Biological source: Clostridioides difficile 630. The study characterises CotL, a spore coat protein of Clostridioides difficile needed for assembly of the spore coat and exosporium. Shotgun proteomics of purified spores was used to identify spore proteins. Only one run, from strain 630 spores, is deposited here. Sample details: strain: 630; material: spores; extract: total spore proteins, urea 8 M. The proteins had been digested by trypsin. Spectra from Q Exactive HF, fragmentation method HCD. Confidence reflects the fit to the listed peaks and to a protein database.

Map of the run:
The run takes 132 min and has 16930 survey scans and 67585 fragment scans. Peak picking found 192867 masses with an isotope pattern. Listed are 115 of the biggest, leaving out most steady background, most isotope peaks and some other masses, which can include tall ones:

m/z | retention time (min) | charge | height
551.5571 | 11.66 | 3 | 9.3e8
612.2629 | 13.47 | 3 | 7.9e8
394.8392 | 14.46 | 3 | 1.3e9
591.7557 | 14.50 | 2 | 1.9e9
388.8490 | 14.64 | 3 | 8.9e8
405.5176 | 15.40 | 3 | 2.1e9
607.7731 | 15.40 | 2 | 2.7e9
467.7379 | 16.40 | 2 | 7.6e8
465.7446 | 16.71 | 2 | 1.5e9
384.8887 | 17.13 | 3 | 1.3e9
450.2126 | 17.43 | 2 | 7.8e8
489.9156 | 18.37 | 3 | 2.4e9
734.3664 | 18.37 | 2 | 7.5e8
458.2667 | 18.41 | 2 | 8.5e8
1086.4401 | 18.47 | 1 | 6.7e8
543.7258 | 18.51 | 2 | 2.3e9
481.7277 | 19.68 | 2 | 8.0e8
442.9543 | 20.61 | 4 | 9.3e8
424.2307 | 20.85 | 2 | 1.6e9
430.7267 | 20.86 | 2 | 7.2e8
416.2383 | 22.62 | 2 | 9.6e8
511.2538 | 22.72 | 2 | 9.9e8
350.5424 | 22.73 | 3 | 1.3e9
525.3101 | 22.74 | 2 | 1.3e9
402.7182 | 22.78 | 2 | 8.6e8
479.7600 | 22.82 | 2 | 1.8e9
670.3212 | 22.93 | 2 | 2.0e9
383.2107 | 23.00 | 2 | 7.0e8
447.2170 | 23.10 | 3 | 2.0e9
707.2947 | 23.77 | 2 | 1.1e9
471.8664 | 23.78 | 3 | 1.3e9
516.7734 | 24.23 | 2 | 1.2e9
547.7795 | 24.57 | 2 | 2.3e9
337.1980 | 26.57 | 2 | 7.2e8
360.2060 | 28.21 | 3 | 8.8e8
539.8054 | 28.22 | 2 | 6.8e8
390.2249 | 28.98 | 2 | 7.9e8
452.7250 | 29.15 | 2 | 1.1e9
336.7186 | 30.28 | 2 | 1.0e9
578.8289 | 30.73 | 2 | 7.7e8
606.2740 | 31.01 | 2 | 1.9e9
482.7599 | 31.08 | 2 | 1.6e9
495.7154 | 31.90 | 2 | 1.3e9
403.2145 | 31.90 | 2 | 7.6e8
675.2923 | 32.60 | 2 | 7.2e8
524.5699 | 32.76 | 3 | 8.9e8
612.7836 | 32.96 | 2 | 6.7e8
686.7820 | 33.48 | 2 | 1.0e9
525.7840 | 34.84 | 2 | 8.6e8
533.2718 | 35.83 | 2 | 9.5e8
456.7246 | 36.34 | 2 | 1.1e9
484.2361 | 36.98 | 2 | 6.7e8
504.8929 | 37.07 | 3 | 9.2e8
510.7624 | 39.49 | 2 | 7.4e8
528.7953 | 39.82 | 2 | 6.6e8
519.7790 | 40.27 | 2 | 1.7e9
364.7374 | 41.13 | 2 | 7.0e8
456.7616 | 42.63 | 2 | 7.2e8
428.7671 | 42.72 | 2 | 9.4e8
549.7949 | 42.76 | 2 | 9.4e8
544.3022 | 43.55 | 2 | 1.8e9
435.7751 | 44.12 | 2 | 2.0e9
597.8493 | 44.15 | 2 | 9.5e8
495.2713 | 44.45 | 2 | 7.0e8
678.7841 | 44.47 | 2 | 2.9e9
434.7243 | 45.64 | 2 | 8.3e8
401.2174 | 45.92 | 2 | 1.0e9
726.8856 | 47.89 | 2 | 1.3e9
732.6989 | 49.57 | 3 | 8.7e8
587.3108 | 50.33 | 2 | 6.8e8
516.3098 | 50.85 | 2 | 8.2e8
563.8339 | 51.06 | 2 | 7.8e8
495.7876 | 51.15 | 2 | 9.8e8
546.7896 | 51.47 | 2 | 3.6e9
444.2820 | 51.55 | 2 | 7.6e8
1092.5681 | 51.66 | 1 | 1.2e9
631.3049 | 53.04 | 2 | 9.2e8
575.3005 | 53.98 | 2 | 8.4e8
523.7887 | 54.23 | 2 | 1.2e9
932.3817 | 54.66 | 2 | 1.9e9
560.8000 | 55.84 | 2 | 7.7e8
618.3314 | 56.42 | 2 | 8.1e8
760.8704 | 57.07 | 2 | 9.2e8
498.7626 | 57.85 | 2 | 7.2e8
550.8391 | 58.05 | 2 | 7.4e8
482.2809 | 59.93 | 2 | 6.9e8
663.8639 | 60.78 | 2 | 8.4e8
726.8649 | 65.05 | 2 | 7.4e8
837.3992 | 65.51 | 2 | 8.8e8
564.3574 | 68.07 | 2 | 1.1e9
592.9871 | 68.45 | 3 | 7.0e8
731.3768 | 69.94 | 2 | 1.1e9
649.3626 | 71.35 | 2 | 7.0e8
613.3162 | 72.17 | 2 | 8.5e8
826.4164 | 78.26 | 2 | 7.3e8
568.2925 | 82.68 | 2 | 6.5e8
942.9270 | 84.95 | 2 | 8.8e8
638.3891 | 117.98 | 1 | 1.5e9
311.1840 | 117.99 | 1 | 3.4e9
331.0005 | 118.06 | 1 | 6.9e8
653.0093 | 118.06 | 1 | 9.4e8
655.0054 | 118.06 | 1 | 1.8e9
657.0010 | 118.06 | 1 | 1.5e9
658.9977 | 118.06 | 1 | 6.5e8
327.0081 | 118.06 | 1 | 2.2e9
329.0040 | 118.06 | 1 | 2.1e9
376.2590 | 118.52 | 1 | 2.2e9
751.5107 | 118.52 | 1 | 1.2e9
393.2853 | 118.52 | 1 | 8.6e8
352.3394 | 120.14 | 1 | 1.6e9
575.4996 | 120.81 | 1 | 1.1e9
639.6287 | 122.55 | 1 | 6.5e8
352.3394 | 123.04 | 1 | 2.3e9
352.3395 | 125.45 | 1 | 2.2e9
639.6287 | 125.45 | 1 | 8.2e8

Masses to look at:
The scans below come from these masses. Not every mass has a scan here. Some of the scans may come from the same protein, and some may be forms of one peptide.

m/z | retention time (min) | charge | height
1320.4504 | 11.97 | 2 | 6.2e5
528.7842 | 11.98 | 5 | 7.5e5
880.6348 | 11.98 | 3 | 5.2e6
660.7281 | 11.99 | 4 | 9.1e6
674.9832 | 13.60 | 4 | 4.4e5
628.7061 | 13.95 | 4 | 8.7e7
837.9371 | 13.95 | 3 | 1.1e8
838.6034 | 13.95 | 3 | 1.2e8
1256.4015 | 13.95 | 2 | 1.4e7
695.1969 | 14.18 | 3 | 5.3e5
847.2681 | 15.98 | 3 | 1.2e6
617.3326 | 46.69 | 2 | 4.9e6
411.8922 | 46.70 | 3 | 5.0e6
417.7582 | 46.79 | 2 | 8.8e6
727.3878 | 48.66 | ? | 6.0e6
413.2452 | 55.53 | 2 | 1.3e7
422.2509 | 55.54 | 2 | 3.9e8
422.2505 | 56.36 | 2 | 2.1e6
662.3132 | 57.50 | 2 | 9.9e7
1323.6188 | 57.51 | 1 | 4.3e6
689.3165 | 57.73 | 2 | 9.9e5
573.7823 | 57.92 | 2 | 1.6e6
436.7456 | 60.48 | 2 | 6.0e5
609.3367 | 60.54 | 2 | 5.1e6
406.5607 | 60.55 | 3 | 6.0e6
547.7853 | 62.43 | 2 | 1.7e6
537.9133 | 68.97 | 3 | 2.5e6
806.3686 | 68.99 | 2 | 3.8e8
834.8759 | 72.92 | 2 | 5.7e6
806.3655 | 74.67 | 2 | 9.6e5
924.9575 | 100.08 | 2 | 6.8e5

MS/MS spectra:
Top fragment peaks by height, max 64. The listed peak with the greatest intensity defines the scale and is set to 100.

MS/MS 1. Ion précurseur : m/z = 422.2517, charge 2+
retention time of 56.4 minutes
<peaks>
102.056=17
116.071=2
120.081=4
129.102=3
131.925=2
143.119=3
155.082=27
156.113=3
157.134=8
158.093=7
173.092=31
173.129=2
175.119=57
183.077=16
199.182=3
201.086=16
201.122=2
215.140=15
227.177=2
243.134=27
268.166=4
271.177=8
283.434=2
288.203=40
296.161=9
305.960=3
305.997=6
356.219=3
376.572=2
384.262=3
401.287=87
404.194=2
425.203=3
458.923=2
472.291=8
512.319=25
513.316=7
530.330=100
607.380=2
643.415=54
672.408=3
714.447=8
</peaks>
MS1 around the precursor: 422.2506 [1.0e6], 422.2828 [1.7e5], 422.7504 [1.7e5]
What each peak is: 102.056 [a1], 158.093 [y1-NH3], 173.092 [a2], 175.119 [y1], 183.077 [b2-H2O], 199.182 [int LL-CO], 201.086 [b2], 215.140 [int LE-CO], 227.177 [int LL], 243.134 [int LE], 271.177 [y2-NH3], 288.203 [y2], 296.161 [b3-H2O], 356.219 [int LEL], 384.262 [y3-NH3], 401.287 [y3], 425.203 [b4-H2O], 512.319 [y4-H2O], 530.330 [y4], 643.415 [y5], 714.447 [y6]
Potential peptides:
* EALELLR, probability 0.50
* EAIEILR, probability 0.50
Source protein: Spore coat protein CotA (cotA, Q186G8)

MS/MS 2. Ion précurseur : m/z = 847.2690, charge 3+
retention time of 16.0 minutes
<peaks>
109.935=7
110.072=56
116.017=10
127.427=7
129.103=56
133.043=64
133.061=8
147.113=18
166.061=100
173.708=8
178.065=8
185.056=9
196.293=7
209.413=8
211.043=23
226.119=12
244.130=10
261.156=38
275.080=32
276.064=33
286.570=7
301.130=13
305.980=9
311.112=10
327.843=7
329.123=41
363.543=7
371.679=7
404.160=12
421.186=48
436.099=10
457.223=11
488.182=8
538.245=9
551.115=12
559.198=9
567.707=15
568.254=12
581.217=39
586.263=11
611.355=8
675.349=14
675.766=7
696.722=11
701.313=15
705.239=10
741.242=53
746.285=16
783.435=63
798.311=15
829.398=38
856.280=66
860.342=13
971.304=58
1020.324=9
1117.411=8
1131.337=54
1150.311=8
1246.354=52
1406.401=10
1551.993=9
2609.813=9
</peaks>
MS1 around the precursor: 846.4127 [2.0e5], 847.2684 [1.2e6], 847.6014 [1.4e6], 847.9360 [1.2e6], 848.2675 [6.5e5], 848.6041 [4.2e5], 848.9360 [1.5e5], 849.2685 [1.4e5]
What each peak is: 110.072 [immonium H], 129.103 [y1-H2O], 133.043 [immonium C(cam)], 147.113 [y1], 166.061 [b1], 244.130 [y2-NH3], 261.156 [y2], 275.080 [int C[Carbamidomethyl]N], 276.064 [int C[Carbamidomethyl]D], 301.130 [a2], 311.112 [b2-H2O], 329.123 [b2], 404.160 [y3-NH3], 421.186 [y3], 436.099 [int C[Carbamidomethyl]DC[Carbamidomethyl]], 457.223 [b3], 559.198 [b8-NH3++], 567.707 [b8++], 568.254 [b4-H2O], 581.217 [y4], 586.263 [b4], 696.722 [b10-NH3++], 705.239 [b10++], 741.242 [y5], 746.285 [b5], 856.280 [y6], 860.342 [b6], 971.304 [y7], 1131.337 [y8], 1246.354 [y9], 1406.401 [y10]
Potential peptides:
* [Formyl]-HYKEC[Carbamidomethyl]NC[Carbamidomethyl]NC[Carbamidomethyl]DC[Carbamidomethyl]DDC[Carbamidomethyl]C[Carbamidomethyl]C[Carbamidomethyl]NK, probability 0.90
Source protein: Spore coat protein CotA (cotA, Q186G8)

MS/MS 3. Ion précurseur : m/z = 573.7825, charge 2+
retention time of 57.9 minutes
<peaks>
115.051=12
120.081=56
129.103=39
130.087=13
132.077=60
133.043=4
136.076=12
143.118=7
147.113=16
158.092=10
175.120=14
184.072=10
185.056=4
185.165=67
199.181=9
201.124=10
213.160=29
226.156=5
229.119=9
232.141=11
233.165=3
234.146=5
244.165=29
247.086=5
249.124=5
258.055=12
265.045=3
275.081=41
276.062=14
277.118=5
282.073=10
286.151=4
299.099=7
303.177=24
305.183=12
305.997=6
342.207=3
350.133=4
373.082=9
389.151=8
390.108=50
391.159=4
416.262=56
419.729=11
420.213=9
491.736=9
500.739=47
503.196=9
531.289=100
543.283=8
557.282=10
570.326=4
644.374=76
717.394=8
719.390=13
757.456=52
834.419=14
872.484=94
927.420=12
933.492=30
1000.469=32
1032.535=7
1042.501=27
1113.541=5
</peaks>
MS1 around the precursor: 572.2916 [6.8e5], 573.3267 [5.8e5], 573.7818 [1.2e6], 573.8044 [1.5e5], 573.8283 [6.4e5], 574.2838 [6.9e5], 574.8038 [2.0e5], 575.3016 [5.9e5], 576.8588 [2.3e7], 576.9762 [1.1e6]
What each peak is: 133.043 [immonium C(cam)], 158.092 [y1-NH3], 175.120 [y1], 201.124 [int DL-CO], 229.119 [int DL], 232.141 [y2], 247.086 [a2], 258.055 [b2-NH3], 275.081 [b2], 286.151 [y3-NH3], 303.177 [y3], 373.082 [b3-NH3], 389.151 [int C[Carbamidomethyl]DL], 390.108 [b3], 416.262 [y4], 503.196 [b4], 531.289 [y5], 644.374 [y6], 757.456 [y7], 872.484 [y8]
Potential peptides:
* NC[Carbamidomethyl]DLIDIAGR, probability 0.99
Source protein: Spore coat protein CotA (cotA, Q186G8)

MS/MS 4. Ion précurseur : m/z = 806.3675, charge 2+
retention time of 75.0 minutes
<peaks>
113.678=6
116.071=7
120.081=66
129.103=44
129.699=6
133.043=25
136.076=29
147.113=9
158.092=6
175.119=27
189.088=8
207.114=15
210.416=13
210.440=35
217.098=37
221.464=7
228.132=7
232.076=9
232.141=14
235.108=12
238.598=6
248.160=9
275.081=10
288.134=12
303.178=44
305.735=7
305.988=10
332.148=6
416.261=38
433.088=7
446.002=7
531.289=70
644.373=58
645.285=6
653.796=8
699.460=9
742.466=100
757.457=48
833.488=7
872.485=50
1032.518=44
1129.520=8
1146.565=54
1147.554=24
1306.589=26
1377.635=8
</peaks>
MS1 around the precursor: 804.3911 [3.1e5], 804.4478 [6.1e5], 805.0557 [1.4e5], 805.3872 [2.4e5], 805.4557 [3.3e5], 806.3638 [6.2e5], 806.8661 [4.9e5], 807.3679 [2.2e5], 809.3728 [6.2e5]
Against scan 3, this peptide measures about 465.17 Da heavier. Shared peaks include scan 3's y1, y2, y3, y4, y5, y6, y7 and y8.
What each peak is: 120.081 [immonium F], 133.043 [immonium C(cam)], 158.092 [y1-NH3], 175.119 [y1], 207.114 [a2], 217.098 [b2-H2O], 232.076 [int AC[Carbamidomethyl]], 232.141 [y2], 235.108 [b2], 275.081 [int C[Carbamidomethyl]N], 288.134 [b3-H2O], 303.178 [y3], 416.261 [y4], 531.289 [y5], 644.373 [y6], 645.285 [y11-NH3++], 653.796 [y11++], 757.457 [y7], 872.485 [y8], 1032.518 [y9], 1146.565 [y10], 1306.589 [y11], 1377.635 [y12]
Potential peptides:
* FSAC[Carbamidomethyl]NC[Carbamidomethyl]DLIDIAGR, probability 0.99
Source protein: Spore coat protein CotA (cotA, Q186G8)

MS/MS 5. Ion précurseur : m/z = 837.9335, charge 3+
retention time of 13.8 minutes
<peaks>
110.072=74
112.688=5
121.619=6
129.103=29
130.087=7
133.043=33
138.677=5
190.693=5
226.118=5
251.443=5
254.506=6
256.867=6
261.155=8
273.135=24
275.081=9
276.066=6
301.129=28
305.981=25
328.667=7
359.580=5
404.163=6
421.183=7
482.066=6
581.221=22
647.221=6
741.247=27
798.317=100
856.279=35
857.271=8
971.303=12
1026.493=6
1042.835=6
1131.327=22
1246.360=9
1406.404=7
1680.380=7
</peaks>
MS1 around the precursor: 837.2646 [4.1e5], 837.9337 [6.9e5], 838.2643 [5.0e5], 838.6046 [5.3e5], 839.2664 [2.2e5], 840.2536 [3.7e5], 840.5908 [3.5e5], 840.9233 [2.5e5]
Relative to scan 2, the neutral mass is about 28.01 Da lighter. Recurring here: that scan's y3, y4, y5, y6, y7, y8, y9 and y10.
What each peak is: 110.072 [immonium H], 129.103 [y1-H2O], 130.087 [y1-NH3], 133.043 [immonium C(cam)], 261.155 [y2], 273.135 [a2], 275.081 [int C[Carbamidomethyl]N], 276.066 [int C[Carbamidomethyl]D], 301.129 [b2], 404.163 [y3-NH3], 421.183 [y3], 581.221 [y4], 741.247 [y5], 856.279 [y6], 971.303 [y7], 1131.327 [y8], 1246.360 [y9], 1406.404 [y10]
Potential peptides:
* HYKEC[Carbamidomethyl]NC[Carbamidomethyl]NC[Carbamidomethyl]DC[Carbamidomethyl]DDC[Carbamidomethyl]C[Carbamidomethyl]C[Carbamidomethyl]NK, probability 0.99
Source protein: Spore coat protein CotA (cotA, Q186G8)

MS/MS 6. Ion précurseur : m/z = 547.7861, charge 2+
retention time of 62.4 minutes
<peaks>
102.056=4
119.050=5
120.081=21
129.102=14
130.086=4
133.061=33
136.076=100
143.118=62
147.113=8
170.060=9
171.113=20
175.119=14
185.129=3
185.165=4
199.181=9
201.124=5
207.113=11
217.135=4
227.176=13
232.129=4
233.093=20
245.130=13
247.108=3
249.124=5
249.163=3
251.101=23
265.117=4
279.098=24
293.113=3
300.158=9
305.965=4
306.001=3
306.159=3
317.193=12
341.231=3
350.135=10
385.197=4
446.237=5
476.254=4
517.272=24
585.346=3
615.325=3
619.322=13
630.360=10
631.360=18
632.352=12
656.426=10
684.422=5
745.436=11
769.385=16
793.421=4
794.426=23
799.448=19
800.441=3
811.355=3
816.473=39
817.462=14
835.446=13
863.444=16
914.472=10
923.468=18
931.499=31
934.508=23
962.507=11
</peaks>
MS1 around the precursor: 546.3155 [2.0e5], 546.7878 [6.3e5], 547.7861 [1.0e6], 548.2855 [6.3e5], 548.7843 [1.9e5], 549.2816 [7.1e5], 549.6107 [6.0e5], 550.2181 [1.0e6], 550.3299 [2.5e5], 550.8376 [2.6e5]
What each peak is: 120.081 [immonium F], 133.061 [y1], 136.076 [immonium Y], 185.129 [int AL], 217.135 [int PF-CO], 232.129 [y2], 245.130 [int PF], 251.101 [a2], 279.098 [b2], 300.158 [int DAL], 341.231 [int ALR], 350.135 [b3], 476.254 [y4], 615.325 [y5-NH3], 619.322 [b5], 632.352 [y5], 745.436 [y6], 799.448 [y7-NH3], 816.473 [y7], 835.446 [a7], 863.444 [b7], 914.472 [y8-NH3], 931.499 [y8], 962.507 [b8]
Potential peptides:
* YDALRPFVN, probability 0.99
Source protein: Spore coat protein CotA (cotA, Q186G8)

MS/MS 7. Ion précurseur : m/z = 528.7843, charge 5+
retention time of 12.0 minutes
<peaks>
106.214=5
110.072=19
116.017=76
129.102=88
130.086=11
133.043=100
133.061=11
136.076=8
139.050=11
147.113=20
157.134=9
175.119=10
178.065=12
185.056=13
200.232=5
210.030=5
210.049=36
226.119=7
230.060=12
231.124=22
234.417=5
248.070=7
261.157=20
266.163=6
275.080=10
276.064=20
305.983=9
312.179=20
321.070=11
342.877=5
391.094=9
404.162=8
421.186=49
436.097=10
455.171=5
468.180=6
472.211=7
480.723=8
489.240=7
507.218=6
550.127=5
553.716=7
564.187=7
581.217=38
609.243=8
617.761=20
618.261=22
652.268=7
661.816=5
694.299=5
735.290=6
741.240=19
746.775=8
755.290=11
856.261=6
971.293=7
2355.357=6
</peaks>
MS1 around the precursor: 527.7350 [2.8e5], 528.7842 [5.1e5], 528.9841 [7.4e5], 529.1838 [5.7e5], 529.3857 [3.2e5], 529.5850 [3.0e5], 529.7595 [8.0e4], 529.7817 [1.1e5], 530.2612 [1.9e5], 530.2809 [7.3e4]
Against scan 5, the neutral mass is about 128.11 Da heavier. Recurring here: scan 5's y2, y3, y4, y5 and y7.
What each peak is: 110.072 [immonium H], 129.102 [y1-H2O], 130.086 [y1-NH3], 133.043 [immonium C(cam)], 136.076 [immonium Y], 147.113 [y1], 261.157 [y2], 266.163 [b2], 391.094 [int DC[Carbamidomethyl]D], 404.162 [y3-NH3], 421.186 [y3], 436.097 [int C[Carbamidomethyl]DC[Carbamidomethyl]], 472.211 [b7-NH3++], 480.723 [b7++], 564.187 [y4-NH3], 581.217 [y4], 609.243 [b9-NH3++], 617.761 [b9++], 618.261 [b9++ isotope], 741.240 [y5], 746.775 [b11-NH3++], 755.290 [b11++], 971.293 [y7]
Potential peptides:
* KHYKEC[Carbamidomethyl]NC[Carbamidomethyl]NC[Carbamidomethyl]DC[Carbamidomethyl]DDC[Carbamidomethyl]C[Carbamidomethyl]C[Carbamidomethyl]NK, probability 0.99
Source protein: Spore coat protein CotA (cotA, Q186G8)

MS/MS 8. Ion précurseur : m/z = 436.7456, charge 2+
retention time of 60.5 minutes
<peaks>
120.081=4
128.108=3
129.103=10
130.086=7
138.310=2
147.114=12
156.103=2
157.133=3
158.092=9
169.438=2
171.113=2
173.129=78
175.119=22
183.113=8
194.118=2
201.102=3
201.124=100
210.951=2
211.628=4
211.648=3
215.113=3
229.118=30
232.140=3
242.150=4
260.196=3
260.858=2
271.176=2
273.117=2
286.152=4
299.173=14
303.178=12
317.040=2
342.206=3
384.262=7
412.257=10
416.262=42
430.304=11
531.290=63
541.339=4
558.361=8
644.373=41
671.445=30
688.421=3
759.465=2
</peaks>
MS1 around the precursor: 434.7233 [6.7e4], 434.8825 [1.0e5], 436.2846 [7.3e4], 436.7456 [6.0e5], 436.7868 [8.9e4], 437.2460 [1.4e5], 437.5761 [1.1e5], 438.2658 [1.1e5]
Against scan 3, this peptide measures about 274.07 Da lighter. Recurring here: that scan's y1, y2, y3, y4, y5 and y6. Shifted by that mass: scan 3's b4 to 229.118 (b2 here).
What each peak is: 158.092 [y1-NH3], 175.119 [y1], 201.124 [a2], 215.113 [y2-NH3], 229.118 [b2], 232.140 [y2], 242.150 [int IAG], 286.152 [y3-NH3], 303.178 [y3], 342.206 [b3], 416.262 [y4], 531.290 [y5], 644.373 [y6]
Potential peptides:
* DLIDIAGR, probability 0.99
Source protein: Spore coat protein CotA (cotA, Q186G8)

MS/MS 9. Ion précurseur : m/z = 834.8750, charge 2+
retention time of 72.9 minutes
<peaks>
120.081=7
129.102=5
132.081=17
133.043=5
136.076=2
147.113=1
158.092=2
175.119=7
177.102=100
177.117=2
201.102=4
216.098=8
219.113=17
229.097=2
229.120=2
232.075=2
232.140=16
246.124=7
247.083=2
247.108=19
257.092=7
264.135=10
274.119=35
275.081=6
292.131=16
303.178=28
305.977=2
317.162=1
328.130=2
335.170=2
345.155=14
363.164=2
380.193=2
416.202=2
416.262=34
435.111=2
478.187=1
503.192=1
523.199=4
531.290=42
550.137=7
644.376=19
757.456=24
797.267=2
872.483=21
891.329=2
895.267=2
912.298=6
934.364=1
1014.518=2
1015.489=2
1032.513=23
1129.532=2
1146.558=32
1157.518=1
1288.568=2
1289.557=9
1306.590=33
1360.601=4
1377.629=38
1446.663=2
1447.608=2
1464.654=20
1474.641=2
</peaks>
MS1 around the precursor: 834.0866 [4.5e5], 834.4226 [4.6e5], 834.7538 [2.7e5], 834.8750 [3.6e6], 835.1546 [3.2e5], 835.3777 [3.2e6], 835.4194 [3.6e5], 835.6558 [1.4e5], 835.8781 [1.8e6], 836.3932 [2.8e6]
Compared with scan 4, this peptide measures about 57.02 Da heavier. Shared peaks include that scan's y5, y6, y7, y8, y9, y10, y11 and y12. Moved by the same mass: that scan's b2 to 292.131.
What each peak is: 120.081 [immonium F], 133.043 [immonium C(cam)], 158.092 [y1-NH3], 175.119 [y1], 177.102 [a1], 229.120 [int DL], 232.075 [int AC[Carbamidomethyl]], 232.140 [y2], 264.135 [a2], 274.119 [b2-H2O], 275.081 [int C[Carbamidomethyl]N], 292.131 [b2], 303.178 [y3], 335.170 [a3], 345.155 [b3-H2O], 363.164 [b3], 416.262 [y4], 435.111 [int C[Carbamidomethyl]NC[Carbamidomethyl]], 503.192 [int NC[Carbamidomethyl]DL], 523.199 [b4], 531.290 [y5], 550.137 [int C[Carbamidomethyl]NC[Carbamidomethyl]D], 644.376 [y6], 757.456 [y7], 797.267 [b6], 872.483 [y8], 895.267 [b7-NH3], 912.298 [b7], 1015.489 [y9-NH3], 1032.513 [y9], 1129.532 [y10-NH3], 1146.558 [y10], 1288.568 [y11-H2O], 1289.557 [y11-NH3], 1306.590 [y11], 1360.601 [y12-NH3], 1377.629 [y12], 1446.663 [y13-H2O], 1464.654 [y13]
Potential peptides:
* [Carbamidomethyl]-FSAC[Carbamidomethyl]NC[Carbamidomethyl]DLIDIAGR, probability 0.80
Source protein: Spore coat protein CotA (cotA, Q186G8), if the peptide is right

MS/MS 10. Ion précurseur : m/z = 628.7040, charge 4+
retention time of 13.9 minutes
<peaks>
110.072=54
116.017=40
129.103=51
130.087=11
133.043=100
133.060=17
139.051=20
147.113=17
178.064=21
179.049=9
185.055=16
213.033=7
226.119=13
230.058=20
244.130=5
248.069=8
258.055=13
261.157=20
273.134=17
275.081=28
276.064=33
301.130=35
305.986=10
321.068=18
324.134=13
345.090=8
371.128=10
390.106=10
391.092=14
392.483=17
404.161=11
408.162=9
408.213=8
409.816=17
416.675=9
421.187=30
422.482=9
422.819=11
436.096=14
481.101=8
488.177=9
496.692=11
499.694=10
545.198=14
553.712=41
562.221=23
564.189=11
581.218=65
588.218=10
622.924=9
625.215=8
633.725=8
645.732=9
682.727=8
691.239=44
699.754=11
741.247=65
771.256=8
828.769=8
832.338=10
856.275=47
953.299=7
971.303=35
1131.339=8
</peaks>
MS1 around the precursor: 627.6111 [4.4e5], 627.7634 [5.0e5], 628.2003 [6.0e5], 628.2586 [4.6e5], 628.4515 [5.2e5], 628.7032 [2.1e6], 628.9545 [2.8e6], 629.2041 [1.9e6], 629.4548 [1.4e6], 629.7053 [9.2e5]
The same neutral mass as scan 5, at another charge and at about the same time. Shared peaks include that scan's b2, y2, y3, y4, y5, y6, y7 and y8.
What each peak is: 110.072 [immonium H], 129.103 [y1-H2O], 130.087 [y1-NH3], 133.043 [immonium C(cam)], 147.113 [y1], 244.130 [y2-NH3], 248.069 [int C[Carbamidomethyl]D-CO], 261.157 [y2], 273.134 [a2], 275.081 [int C[Carbamidomethyl]N], 276.064 [int C[Carbamidomethyl]D], 301.130 [b2], 321.068 [int C[Carbamidomethyl]C[Carbamidomethyl]], 371.128 [y5++], 390.106 [int NC[Carbamidomethyl]D], 391.092 [int DC[Carbamidomethyl]D], 404.161 [y3-NH3], 408.162 [b6-NH3++], 416.675 [b6++], 421.187 [y3], 422.819 [b9+++], 436.096 [int C[Carbamidomethyl]DC[Carbamidomethyl]], 481.101 [int C[Carbamidomethyl]C[Carbamidomethyl]C[Carbamidomethyl]], 488.177 [b7-NH3++], 496.692 [b7++], 545.198 [b8-NH3++], 553.712 [b8++], 564.189 [y4-NH3], 581.218 [y4], 625.215 [b9-NH3++], 633.725 [b9++], 682.727 [b10-NH3++], 691.239 [b10++], 741.247 [y5], 771.256 [b11++], 828.769 [b12++], 832.338 [b6], 856.275 [y6], 953.299 [y7-H2O], 971.303 [y7], 1131.339 [y8]
Potential peptides:
* HYKEC[Carbamidomethyl]NC[Carbamidomethyl]NC[Carbamidomethyl]DC[Carbamidomethyl]DDC[Carbamidomethyl]C[Carbamidomethyl]C[Carbamidomethyl]NK, probability 0.99
Source protein: Spore coat protein CotA (cotA, Q186G8)

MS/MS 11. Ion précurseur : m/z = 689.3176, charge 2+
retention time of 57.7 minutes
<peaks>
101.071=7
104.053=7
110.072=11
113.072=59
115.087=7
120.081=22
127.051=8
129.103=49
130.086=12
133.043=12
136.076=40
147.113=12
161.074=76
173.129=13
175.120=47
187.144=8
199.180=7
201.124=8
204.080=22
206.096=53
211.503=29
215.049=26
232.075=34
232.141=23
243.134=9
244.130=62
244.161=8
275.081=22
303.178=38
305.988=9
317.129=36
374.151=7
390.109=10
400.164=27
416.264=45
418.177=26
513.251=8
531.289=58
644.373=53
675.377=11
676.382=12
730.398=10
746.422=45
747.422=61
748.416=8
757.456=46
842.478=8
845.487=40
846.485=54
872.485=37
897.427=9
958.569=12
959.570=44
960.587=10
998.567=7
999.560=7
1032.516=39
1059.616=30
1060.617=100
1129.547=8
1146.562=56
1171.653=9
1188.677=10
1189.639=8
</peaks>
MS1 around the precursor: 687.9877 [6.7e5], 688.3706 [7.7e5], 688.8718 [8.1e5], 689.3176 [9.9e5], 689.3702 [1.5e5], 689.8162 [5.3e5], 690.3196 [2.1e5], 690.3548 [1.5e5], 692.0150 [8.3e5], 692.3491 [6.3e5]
Compared with scan 3, the neutral mass is about 231.07 Da heavier. Shared peaks include scan 3's y1, y2, y3, y4, y5, y6, y7 and y8.
What each peak is: 133.043 [immonium C(cam)], 175.120 [y1], 204.080 [a2], 232.075 [b2], 232.141 [y2], 303.178 [y3], 390.109 [int NC[Carbamidomethyl]D], 416.264 [y4], 531.289 [y5], 644.373 [y6], 757.456 [y7], 872.485 [y8], 1032.516 [y9], 1146.562 [y10]
Potential peptides:
* AC[Carbamidomethyl]NC[Carbamidomethyl]DLIDIAGR, probability 0.99
Source protein: Spore coat protein CotA (cotA, Q186G8)

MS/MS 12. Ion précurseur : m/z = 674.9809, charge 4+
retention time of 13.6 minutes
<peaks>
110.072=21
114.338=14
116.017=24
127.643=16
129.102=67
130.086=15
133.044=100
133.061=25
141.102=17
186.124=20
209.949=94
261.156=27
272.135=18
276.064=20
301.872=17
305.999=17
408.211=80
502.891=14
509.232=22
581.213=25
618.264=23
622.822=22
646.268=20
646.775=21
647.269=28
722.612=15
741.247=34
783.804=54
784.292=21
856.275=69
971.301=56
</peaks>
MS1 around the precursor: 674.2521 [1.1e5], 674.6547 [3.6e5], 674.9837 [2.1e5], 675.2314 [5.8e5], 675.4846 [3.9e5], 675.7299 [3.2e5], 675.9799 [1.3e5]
What each peak is: 110.072 [immonium H], 129.102 [y1-H2O], 130.086 [y1-NH3], 133.044 [immonium C(cam)], 186.124 [b1], 261.156 [y2], 509.232 [b7++], 581.213 [y4], 646.268 [b9++], 646.775 [b9++ isotope], 741.247 [y5], 783.804 [b11++], 856.275 [y6], 971.301 [y7]
Potential peptides:
* [Carbamidomethyl]-KHYKEC[Carbamidomethyl]NC[Carbamidomethyl]NC[Carbamidomethyl]DC[Carbamidomethyl]DDC[Carbamidomethyl]C[Carbamidomethyl]C[Carbamidomethyl]NK, probability 0.25
* KH[Carbamidomethyl]YKEC[Carbamidomethyl]NC[Carbamidomethyl]NC[Carbamidomethyl]DC[Carbamidomethyl]DDC[Carbamidomethyl]C[Carbamidomethyl]C[Carbamidomethyl]NK, probability 0.05
* K[Carbamidomethyl]HYKEC[Carbamidomethyl]NC[Carbamidomethyl]NC[Carbamidomethyl]DC[Carbamidomethyl]DDC[Carbamidomethyl]C[Carbamidomethyl]C[Carbamidomethyl]NK, probability 0.05
Source protein: Spore coat protein CotA (cotA, Q186G8), if the peptide is right

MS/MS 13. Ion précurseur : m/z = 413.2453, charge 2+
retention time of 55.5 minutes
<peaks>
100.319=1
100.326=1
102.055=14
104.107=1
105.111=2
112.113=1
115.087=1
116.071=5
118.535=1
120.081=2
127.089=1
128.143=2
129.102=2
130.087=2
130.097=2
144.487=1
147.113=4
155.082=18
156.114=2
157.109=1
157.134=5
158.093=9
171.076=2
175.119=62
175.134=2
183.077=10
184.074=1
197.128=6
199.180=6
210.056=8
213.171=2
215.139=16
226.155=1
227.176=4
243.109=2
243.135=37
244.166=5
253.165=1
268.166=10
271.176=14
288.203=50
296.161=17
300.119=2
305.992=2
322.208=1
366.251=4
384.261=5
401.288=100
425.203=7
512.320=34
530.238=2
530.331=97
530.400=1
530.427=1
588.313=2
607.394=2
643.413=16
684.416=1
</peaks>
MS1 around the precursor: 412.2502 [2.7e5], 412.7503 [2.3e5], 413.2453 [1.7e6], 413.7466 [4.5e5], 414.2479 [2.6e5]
What each peak is: 102.055 [immonium E], 155.082 [a2], 157.109 [y1-H2O], 158.093 [y1-NH3], 175.119 [y1], 183.077 [b2], 199.180 [int LL-CO], 215.139 [int LE-CO], 227.176 [int LL], 243.135 [int LE], 268.166 [a3], 271.176 [y2-NH3], 288.203 [y2], 296.161 [b3], 322.208 [y5++], 384.261 [y3-NH3], 401.288 [y3], 425.203 [b4], 512.320 [y4-H2O], 530.331 [y4], 643.413 [y5]
Potential peptides:
* E[Dehydrated]ALELLR, probability 0.45
* E[Dehydrated]AIEILR, probability 0.45
Source protein: Spore coat protein CotA (cotA, Q186G8)

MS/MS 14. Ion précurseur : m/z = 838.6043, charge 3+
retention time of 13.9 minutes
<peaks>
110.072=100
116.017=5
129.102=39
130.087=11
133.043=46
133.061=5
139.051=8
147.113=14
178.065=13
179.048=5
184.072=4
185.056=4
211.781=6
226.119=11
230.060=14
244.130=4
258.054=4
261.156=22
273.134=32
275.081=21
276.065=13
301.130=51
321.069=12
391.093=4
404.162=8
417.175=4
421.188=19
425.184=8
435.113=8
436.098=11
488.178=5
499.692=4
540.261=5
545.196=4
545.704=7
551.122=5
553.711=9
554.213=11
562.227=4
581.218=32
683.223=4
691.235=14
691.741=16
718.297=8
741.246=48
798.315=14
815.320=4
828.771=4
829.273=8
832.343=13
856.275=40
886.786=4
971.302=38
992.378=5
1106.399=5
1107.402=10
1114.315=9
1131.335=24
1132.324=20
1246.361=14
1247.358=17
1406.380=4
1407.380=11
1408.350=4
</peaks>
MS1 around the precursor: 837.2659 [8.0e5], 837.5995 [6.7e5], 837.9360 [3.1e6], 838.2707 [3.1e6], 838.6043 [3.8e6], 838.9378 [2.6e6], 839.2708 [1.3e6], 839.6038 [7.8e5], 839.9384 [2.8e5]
What each peak is: 110.072 [immonium H], 129.102 [y1-H2O], 130.087 [y1-NH3], 133.043 [immonium C(cam)], 147.113 [y1], 244.130 [y2-NH3], 261.156 [y2], 273.134 [a2], 275.081 [int C[Carbamidomethyl]N], 276.065 [int C[Carbamidomethyl]D], 301.130 [b2], 321.069 [int C[Carbamidomethyl]C[Carbamidomethyl]], 391.093 [int DC[Carbamidomethyl]D], 404.162 [y3-NH3], 421.188 [y3], 435.113 [int C[Carbamidomethyl]NC[Carbamidomethyl]], 436.098 [int C[Carbamidomethyl]DC[Carbamidomethyl]], 488.178 [b7-NH3++], 540.261 [b4-H2O], 545.196 [b8-NH3++], 551.122 [int C[Carbamidomethyl]DC[Carbamidomethyl]D], 553.711 [b8++], 554.213 [b8++ isotope], 581.218 [y4], 691.235 [b10++], 691.741 [b10++ isotope], 718.297 [b5], 741.246 [y5], 815.320 [b6-NH3], 828.771 [b12++], 829.273 [b12++ isotope], 832.343 [b6], 856.275 [y6], 971.302 [y7], 992.378 [b7], 1114.315 [y8-NH3], 1131.335 [y8], 1246.361 [y9], 1247.358 [y9 isotope], 1406.380 [y10], 1407.380 [y10 isotope]
Potential peptides:
* HYKEC[Carbamidomethyl]NC[Carbamidomethyl]NC[Carbamidomethyl]DC[Carbamidomethyl]DDC[Carbamidomethyl]C[Carbamidomethyl]C[Carbamidomethyl]NK with an M+2 precursor, probability 0.98
Source protein: Spore coat protein CotA (cotA, Q186G8)

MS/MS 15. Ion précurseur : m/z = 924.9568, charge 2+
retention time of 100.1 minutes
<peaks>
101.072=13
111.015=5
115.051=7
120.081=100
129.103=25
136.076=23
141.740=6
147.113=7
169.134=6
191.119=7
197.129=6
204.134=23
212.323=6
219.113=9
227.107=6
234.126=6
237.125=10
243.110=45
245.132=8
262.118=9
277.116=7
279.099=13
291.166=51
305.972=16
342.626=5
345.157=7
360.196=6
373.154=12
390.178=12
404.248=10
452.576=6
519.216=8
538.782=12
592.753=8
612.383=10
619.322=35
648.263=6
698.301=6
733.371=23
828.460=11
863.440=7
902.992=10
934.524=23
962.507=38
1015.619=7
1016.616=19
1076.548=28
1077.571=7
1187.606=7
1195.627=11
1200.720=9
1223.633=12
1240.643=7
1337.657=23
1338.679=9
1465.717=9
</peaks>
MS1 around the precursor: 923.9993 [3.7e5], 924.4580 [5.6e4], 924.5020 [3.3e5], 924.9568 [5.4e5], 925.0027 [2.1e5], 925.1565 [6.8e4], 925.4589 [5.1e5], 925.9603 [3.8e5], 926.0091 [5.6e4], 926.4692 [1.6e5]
Relative to scan 6, the neutral mass is about 754.34 Da heavier. The peaks in common include that scan's b2, b5, b7 and b8.
What each peak is: 101.072 [immonium Q], 120.081 [immonium F], 136.076 [immonium Y], 219.113 [y2-H2O], 234.126 [int NF-CO], 237.125 [y2], 243.110 [int NQ], 245.132 [int PF], 262.118 [int NF], 279.099 [b2], 390.178 [int FNQ], 538.782 [b9++], 619.322 [b5], 733.371 [b12++], 863.440 [b7], 934.524 [a8], 962.507 [b8], 1076.548 [b9], 1195.627 [a10], 1223.633 [b10], 1337.657 [b11], 1465.717 [b12]
Potential peptides:
* YDALRPFVNFNQFAF, probability 0.99
Source protein: Spore coat protein CotA (cotA, Q186G8)

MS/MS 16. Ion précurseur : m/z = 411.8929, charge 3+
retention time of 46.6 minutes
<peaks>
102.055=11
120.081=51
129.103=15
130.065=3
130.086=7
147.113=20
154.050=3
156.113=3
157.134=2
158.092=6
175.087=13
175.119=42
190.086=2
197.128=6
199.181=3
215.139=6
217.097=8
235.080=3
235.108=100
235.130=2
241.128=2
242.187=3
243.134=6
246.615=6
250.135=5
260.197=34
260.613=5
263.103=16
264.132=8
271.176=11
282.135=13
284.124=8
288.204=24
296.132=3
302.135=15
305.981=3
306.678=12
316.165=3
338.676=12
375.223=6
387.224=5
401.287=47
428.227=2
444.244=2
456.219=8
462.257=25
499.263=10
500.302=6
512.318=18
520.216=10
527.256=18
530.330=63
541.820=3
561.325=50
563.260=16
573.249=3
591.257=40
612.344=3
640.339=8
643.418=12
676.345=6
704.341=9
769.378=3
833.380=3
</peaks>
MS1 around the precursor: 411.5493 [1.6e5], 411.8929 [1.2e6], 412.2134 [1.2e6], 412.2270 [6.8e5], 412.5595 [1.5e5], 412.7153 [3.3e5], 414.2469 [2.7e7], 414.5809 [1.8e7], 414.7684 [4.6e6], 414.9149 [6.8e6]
What each peak is: 102.055 [immonium E], 158.092 [y1-NH3], 175.119 [y1], 260.613 [b4++], 271.176 [y2-NH3], 288.204 [y2], 296.132 [b5++], 401.287 [y3], 456.219 [b4-CH4SO], 500.302 [y8++], 512.318 [y4-H2O], 520.216 [b4], 527.256 [b5-CH4SO], 530.330 [y4], 563.260 [a5], 573.249 [b5-H2O], 591.257 [b5], 640.339 [b6-CH4SO], 643.418 [y5], 676.345 [a6], 704.341 [b6], 833.380 [b7]
Potential peptides:
* SM[Oxidation]REALELLR, probability 0.99
Source protein: Spore coat protein CotA (cotA, Q186G8)

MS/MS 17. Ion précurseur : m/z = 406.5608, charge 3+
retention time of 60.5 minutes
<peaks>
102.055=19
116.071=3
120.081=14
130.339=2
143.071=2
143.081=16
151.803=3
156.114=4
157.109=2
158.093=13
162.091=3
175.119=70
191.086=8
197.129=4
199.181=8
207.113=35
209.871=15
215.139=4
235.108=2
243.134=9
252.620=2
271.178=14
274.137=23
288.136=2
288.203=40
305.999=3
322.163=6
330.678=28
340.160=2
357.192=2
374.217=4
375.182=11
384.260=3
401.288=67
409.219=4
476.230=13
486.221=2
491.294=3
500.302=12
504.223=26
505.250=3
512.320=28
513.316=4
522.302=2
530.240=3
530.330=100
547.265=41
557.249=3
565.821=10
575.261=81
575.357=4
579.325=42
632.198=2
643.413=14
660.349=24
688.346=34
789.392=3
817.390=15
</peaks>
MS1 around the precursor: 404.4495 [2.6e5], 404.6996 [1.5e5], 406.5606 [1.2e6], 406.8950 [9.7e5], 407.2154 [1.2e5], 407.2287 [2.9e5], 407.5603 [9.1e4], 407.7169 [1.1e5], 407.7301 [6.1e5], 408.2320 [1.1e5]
Compared with scan 16, the neutral mass is about 16.00 Da lighter. The peaks in common include scan 16's y1, y2, y3, y4, y5 and y8++. Moved by the same mass, divided by the ion's charge: that scan's b4 to 504.223, b4++ to 252.620, b5 to 575.261, b5++ to 288.136, b6 to 688.346.
What each peak is: 102.055 [immonium E], 157.109 [y1-H2O], 158.093 [y1-NH3], 175.119 [y1], 191.086 [a2], 215.139 [int LE-CO], 243.134 [int LE], 252.620 [b4++], 271.178 [y2-NH3], 288.136 [b5++], 288.203 [y2], 375.182 [b3], 384.260 [y3-NH3], 401.288 [y3], 476.230 [a4], 491.294 [y8-H2O++], 500.302 [y8++], 504.223 [b4], 512.320 [y4-H2O], 530.330 [y4], 547.265 [a5], 557.249 [b5-H2O], 565.821 [y9++], 575.261 [b5], 643.413 [y5], 660.349 [a6], 688.346 [b6], 789.392 [a7], 817.390 [b7]
Potential peptides:
* SMREALELLR, probability 0.99
Source protein: Spore coat protein CotA (cotA, Q186G8)

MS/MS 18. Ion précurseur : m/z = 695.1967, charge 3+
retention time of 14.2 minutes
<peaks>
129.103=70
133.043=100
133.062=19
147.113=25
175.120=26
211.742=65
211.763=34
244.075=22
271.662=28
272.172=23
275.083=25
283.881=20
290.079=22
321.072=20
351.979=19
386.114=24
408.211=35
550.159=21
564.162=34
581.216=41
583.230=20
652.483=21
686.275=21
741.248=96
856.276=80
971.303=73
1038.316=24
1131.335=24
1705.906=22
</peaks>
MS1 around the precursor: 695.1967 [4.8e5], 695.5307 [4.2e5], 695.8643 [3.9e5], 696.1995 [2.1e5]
Relative to scan 5, the neutral mass is about 428.21 Da lighter. Recurring here: scan 5's y4, y5, y6, y7 and y8.
What each peak is: 129.103 [y1-H2O], 133.043 [immonium C(cam)], 147.113 [y1], 290.079 [b2], 386.114 [b3-H2O], 581.216 [y4], 741.248 [y5], 856.276 [y6], 971.303 [y7], 1131.335 [y8]
Potential peptides:
* EC[Carbamidomethyl]NC[Carbamidomethyl]NC[Carbamidomethyl]DC[Carbamidomethyl]DDC[Carbamidomethyl]C[Carbamidomethyl]C[Carbamidomethyl]NK, probability 0.99
Source protein: Spore coat protein CotA (cotA, Q186G8)

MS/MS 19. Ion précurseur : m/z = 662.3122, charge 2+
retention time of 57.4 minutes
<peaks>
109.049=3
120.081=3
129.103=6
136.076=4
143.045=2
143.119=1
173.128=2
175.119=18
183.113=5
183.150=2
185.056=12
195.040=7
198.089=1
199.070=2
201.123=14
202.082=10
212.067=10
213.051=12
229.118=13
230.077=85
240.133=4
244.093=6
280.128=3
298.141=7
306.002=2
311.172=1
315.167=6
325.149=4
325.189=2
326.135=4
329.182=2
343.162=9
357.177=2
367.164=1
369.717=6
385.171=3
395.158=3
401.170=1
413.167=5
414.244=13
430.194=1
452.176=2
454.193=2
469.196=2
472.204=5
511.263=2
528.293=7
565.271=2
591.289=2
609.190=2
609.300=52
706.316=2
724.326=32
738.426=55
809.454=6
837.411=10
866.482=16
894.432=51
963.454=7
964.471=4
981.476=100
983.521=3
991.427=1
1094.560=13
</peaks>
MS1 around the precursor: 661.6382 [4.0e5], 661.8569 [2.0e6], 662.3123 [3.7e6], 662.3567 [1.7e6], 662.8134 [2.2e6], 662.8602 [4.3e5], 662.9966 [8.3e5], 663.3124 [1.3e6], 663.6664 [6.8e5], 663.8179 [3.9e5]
What each peak is: 120.081 [immonium F], 173.128 [int LS-CO], 175.119 [y1], 183.113 [int LS-H2O], 201.123 [int LS], 202.082 [a2], 212.067 [b2-H2O], 213.051 [b2-NH3], 229.118 [int LD], 230.077 [b2], 315.167 [a3], 325.149 [b3-H2O], 326.135 [b3-NH3], 343.162 [b3], 413.167 [b4-NH3], 430.194 [b4], 591.289 [y5-H2O], 609.300 [y5], 706.316 [y6-H2O], 724.326 [y6], 837.411 [y7], 894.432 [y8], 963.454 [y9-H2O]
Potential peptides:
* DNLSGLDGTFER, probability 0.99
Source protein: Spore coat protein CotA (cotA, Q186G8)

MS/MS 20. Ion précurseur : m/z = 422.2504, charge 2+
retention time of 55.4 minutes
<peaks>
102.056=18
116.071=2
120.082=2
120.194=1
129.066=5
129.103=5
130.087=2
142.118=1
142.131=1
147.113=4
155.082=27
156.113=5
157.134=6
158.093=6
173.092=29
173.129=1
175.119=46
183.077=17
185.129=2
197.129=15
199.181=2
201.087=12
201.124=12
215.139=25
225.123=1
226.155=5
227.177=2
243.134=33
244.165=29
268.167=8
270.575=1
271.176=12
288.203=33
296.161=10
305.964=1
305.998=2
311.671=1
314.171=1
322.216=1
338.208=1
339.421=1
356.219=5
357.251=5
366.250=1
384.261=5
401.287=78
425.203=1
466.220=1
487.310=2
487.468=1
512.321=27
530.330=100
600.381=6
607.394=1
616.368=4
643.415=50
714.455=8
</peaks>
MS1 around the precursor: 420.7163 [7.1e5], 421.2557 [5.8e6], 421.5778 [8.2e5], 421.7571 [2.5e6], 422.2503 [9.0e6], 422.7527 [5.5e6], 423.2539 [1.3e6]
What each peak is: 102.056 [a1], 157.134 [int AL-CO], 158.093 [y1-NH3], 173.092 [a2], 175.119 [y1], 183.077 [b2-H2O], 185.129 [int AL], 199.181 [int LL-CO], 201.087 [b2], 215.139 [int LE-CO], 225.123 [int LE-H2O], 227.177 [int LL], 243.134 [int LE], 271.176 [y2-NH3], 288.203 [y2], 296.161 [b3-H2O], 314.171 [b3], 338.208 [int LEL-H2O], 356.219 [int LEL], 384.261 [y3-NH3], 401.287 [y3], 425.203 [b4-H2O], 512.321 [y4-H2O], 530.330 [y4], 643.415 [y5], 714.455 [y6]
Potential peptides:
* EALELLR, probability 0.50
* EAIEILR, probability 0.50
Source protein: Spore coat protein CotA (cotA, Q186G8)

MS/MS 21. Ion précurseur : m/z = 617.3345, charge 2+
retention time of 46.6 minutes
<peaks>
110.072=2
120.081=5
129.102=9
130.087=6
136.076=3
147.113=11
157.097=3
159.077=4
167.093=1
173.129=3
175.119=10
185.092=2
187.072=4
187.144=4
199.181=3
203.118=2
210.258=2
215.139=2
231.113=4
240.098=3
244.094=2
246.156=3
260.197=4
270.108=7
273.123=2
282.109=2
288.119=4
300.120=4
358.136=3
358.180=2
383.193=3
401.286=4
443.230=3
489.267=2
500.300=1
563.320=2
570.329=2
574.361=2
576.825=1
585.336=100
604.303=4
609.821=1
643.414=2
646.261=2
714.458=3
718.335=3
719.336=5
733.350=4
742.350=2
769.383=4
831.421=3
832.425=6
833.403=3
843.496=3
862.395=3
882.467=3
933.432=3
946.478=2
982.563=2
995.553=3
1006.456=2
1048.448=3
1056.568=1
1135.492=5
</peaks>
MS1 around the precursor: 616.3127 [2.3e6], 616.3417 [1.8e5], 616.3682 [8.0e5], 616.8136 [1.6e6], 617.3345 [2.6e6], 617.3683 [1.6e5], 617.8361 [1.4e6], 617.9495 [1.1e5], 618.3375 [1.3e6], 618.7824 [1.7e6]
The same neutral mass as scan 16, in a different charge state and at about the same time. Recurring here: that scan's y1, y3, y5 and y8++.
What each peak is: 175.119 [y1], 401.286 [y3], 500.300 [y8++], 585.336 [parent-CH4SO++], 643.414 [y5], 714.458 [y6], 769.383 [b7-CH4SO], 843.496 [y7], 882.467 [b8-CH4SO], 946.478 [b8], 982.563 [y8-NH3], 995.553 [b9-CH4SO]
Potential peptides:
* SM[Oxidation]REALELLR, probability 0.90
Source protein: Spore coat protein CotA (cotA, Q186G8)

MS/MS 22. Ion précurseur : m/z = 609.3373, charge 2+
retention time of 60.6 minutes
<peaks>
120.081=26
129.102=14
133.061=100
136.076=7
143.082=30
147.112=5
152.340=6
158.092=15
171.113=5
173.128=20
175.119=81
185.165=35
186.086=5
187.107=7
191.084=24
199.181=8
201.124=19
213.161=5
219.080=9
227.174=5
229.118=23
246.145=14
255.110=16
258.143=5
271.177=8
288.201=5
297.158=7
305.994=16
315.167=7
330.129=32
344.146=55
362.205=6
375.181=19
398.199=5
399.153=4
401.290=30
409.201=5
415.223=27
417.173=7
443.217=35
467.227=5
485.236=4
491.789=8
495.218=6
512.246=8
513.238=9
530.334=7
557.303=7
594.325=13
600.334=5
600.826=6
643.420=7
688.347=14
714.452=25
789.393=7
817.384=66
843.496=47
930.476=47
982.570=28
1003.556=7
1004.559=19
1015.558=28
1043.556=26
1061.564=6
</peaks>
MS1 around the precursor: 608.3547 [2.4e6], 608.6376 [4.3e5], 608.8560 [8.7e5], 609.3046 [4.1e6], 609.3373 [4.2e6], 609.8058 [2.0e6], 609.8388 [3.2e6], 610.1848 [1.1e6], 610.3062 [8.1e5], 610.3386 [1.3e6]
Same neutral mass as scan 17, at another charge and at about the same time. The peaks in common include that scan's b3, b6, b7, y1, y2, y3, y4 and y5.
What each peak is: 158.092 [y1-NH3], 175.119 [y1], 191.084 [a2], 199.181 [int LL-CO], 219.080 [b2], 227.174 [int LL], 271.177 [y2-NH3], 288.201 [y2], 375.181 [b3], 401.290 [y3], 409.201 [b7++], 443.217 [int EALE], 491.789 [y8-NH3++], 530.334 [y4], 557.303 [y9-NH3++], 600.334 [parent-H2O++], 600.826 [parent-NH3++], 643.420 [y5], 688.347 [b6], 714.452 [y6], 789.393 [a7], 817.384 [b7], 843.496 [y7], 930.476 [b8], 982.570 [y8-NH3], 1015.558 [a9], 1043.556 [b9]
Potential peptides:
* SMREALELLR, probability 0.99
Source protein: Spore coat protein CotA (cotA, Q186G8)

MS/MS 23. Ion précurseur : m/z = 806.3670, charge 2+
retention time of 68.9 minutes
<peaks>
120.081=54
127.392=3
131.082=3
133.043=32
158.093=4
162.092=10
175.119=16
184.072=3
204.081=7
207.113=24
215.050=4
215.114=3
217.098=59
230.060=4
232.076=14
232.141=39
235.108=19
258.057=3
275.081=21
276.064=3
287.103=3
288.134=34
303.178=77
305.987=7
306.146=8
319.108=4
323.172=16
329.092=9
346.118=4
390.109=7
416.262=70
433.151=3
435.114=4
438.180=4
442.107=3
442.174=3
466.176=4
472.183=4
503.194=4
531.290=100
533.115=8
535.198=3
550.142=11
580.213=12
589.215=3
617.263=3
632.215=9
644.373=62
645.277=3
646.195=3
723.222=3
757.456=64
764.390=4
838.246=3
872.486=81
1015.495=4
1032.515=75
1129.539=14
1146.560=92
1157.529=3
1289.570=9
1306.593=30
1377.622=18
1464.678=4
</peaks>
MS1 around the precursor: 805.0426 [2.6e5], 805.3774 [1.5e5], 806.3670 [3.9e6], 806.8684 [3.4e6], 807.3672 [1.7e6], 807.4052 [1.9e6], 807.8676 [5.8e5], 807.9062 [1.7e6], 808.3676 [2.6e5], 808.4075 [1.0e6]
The same precursor as scan 4, but 6 min earlier. Shared peaks include that scan's y5, y6, y7, y8, y9, y10, y11 and y12.
What each peak is: 120.081 [immonium F], 133.043 [immonium C(cam)], 158.093 [y1-NH3], 175.119 [y1], 204.081 [int AC[Carbamidomethyl]-CO], 207.113 [a2], 215.114 [y2-NH3], 217.098 [b2-H2O], 232.076 [int AC[Carbamidomethyl]], 232.141 [y2], 235.108 [b2], 275.081 [int C[Carbamidomethyl]N], 276.064 [int C[Carbamidomethyl]D], 288.134 [b3-H2O], 303.178 [y3], 306.146 [b3], 319.108 [int SAC[Carbamidomethyl]], 346.118 [int AC[Carbamidomethyl]N], 390.109 [int NC[Carbamidomethyl]D], 416.262 [y4], 433.151 [int SAC[Carbamidomethyl]N], 435.114 [int C[Carbamidomethyl]NC[Carbamidomethyl]], 438.180 [a4], 466.176 [b4], 503.194 [int NC[Carbamidomethyl]DL], 531.290 [y5], 550.142 [int C[Carbamidomethyl]NC[Carbamidomethyl]D], 580.213 [b5], 644.373 [y6], 723.222 [b6-NH3], 757.456 [y7], 838.246 [b7-NH3], 872.486 [y8], 1015.495 [y9-NH3], 1032.515 [y9], 1129.539 [y10-NH3], 1146.560 [y10], 1289.570 [y11-NH3], 1306.593 [y11], 1377.622 [y12]
Potential peptides:
* FSAC[Carbamidomethyl]NC[Carbamidomethyl]DLIDIAGR, probability 0.99
Source protein: Spore coat protein CotA (cotA, Q186G8)

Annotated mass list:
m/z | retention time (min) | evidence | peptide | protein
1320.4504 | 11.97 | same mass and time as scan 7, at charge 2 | KHYKEC[Carbamidomethyl]NC[Carbamidomethyl]NC[Carbamidomethyl]DC[Carbamidomethyl]DDC[Carbamidomethyl]C[Carbamidomethyl]C[Carbamidomethyl]NK | cotA
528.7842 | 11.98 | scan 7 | KHYKEC[Carbamidomethyl]NC[Carbamidomethyl]NC[Carbamidomethyl]DC[Carbamidomethyl]DDC[Carbamidomethyl]C[Carbamidomethyl]C[Carbamidomethyl]NK | cotA
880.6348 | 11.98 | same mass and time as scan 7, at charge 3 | KHYKEC[Carbamidomethyl]NC[Carbamidomethyl]NC[Carbamidomethyl]DC[Carbamidomethyl]DDC[Carbamidomethyl]C[Carbamidomethyl]C[Carbamidomethyl]NK | cotA
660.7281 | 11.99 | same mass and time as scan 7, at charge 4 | KHYKEC[Carbamidomethyl]NC[Carbamidomethyl]NC[Carbamidomethyl]DC[Carbamidomethyl]DDC[Carbamidomethyl]C[Carbamidomethyl]C[Carbamidomethyl]NK | cotA
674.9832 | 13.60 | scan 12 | [Carbamidomethyl]-KHYKEC[Carbamidomethyl]NC[Carbamidomethyl]NC[Carbamidomethyl]DC[Carbamidomethyl]DDC[Carbamidomethyl]C[Carbamidomethyl]C[Carbamidomethyl]NK (only a guess) | cotA, if the peptide is right
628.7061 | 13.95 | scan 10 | HYKEC[Carbamidomethyl]NC[Carbamidomethyl]NC[Carbamidomethyl]DC[Carbamidomethyl]DDC[Carbamidomethyl]C[Carbamidomethyl]C[Carbamidomethyl]NK | cotA
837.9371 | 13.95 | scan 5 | HYKEC[Carbamidomethyl]NC[Carbamidomethyl]NC[Carbamidomethyl]DC[Carbamidomethyl]DDC[Carbamidomethyl]C[Carbamidomethyl]C[Carbamidomethyl]NK | cotA
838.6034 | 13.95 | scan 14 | HYKEC[Carbamidomethyl]NC[Carbamidomethyl]NC[Carbamidomethyl]DC[Carbamidomethyl]DDC[Carbamidomethyl]C[Carbamidomethyl]C[Carbamidomethyl]NK with an M+2 precursor | cotA
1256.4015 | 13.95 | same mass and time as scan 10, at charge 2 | HYKEC[Carbamidomethyl]NC[Carbamidomethyl]NC[Carbamidomethyl]DC[Carbamidomethyl]DDC[Carbamidomethyl]C[Carbamidomethyl]C[Carbamidomethyl]NK | cotA
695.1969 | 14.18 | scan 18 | EC[Carbamidomethyl]NC[Carbamidomethyl]NC[Carbamidomethyl]DC[Carbamidomethyl]DDC[Carbamidomethyl]C[Carbamidomethyl]C[Carbamidomethyl]NK | cotA
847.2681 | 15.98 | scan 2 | [Formyl]-HYKEC[Carbamidomethyl]NC[Carbamidomethyl]NC[Carbamidomethyl]DC[Carbamidomethyl]DDC[Carbamidomethyl]C[Carbamidomethyl]C[Carbamidomethyl]NK | cotA
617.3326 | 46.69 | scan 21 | SM[Oxidation]REALELLR | cotA
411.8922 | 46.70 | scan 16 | SM[Oxidation]REALELLR | cotA
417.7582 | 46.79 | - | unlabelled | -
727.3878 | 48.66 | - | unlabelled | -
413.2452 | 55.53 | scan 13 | E[Dehydrated]ALELLR (I or L uncertain) | cotA
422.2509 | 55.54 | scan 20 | EALELLR (I or L uncertain) | cotA
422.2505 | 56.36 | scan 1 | EALELLR (I or L uncertain) | cotA
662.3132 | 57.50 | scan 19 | DNLSGLDGTFER | cotA
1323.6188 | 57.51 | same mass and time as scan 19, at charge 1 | DNLSGLDGTFER | cotA
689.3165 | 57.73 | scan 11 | AC[Carbamidomethyl]NC[Carbamidomethyl]DLIDIAGR | cotA
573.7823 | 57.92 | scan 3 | NC[Carbamidomethyl]DLIDIAGR | cotA
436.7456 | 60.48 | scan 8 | DLIDIAGR | cotA
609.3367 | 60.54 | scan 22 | SMREALELLR | cotA
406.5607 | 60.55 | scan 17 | SMREALELLR | cotA
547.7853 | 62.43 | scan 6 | YDALRPFVN | cotA
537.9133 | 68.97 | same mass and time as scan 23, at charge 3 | FSAC[Carbamidomethyl]NC[Carbamidomethyl]DLIDIAGR | cotA
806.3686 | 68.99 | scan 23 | FSAC[Carbamidomethyl]NC[Carbamidomethyl]DLIDIAGR | cotA
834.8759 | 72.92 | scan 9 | [Carbamidomethyl]-FSAC[Carbamidomethyl]NC[Carbamidomethyl]DLIDIAGR (uncertain) | cotA, if the peptide is right
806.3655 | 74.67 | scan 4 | FSAC[Carbamidomethyl]NC[Carbamidomethyl]DLIDIAGR | cotA
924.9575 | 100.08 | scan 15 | YDALRPFVNFNQFAF | cotA

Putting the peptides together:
- Scans 1, 2, 3, 4, 5, 6, 7, 8, 10, 11, 13, 14, 15, 16, 17, 18, 19, 20, 21, 22 and 23: 12 peptides of Spore coat protein CotA (cotA, Q186G8). These scans cover residues 57-81, 103-128 and 228-246 of its 305 residues. Scans 9 and 12 may belong here too.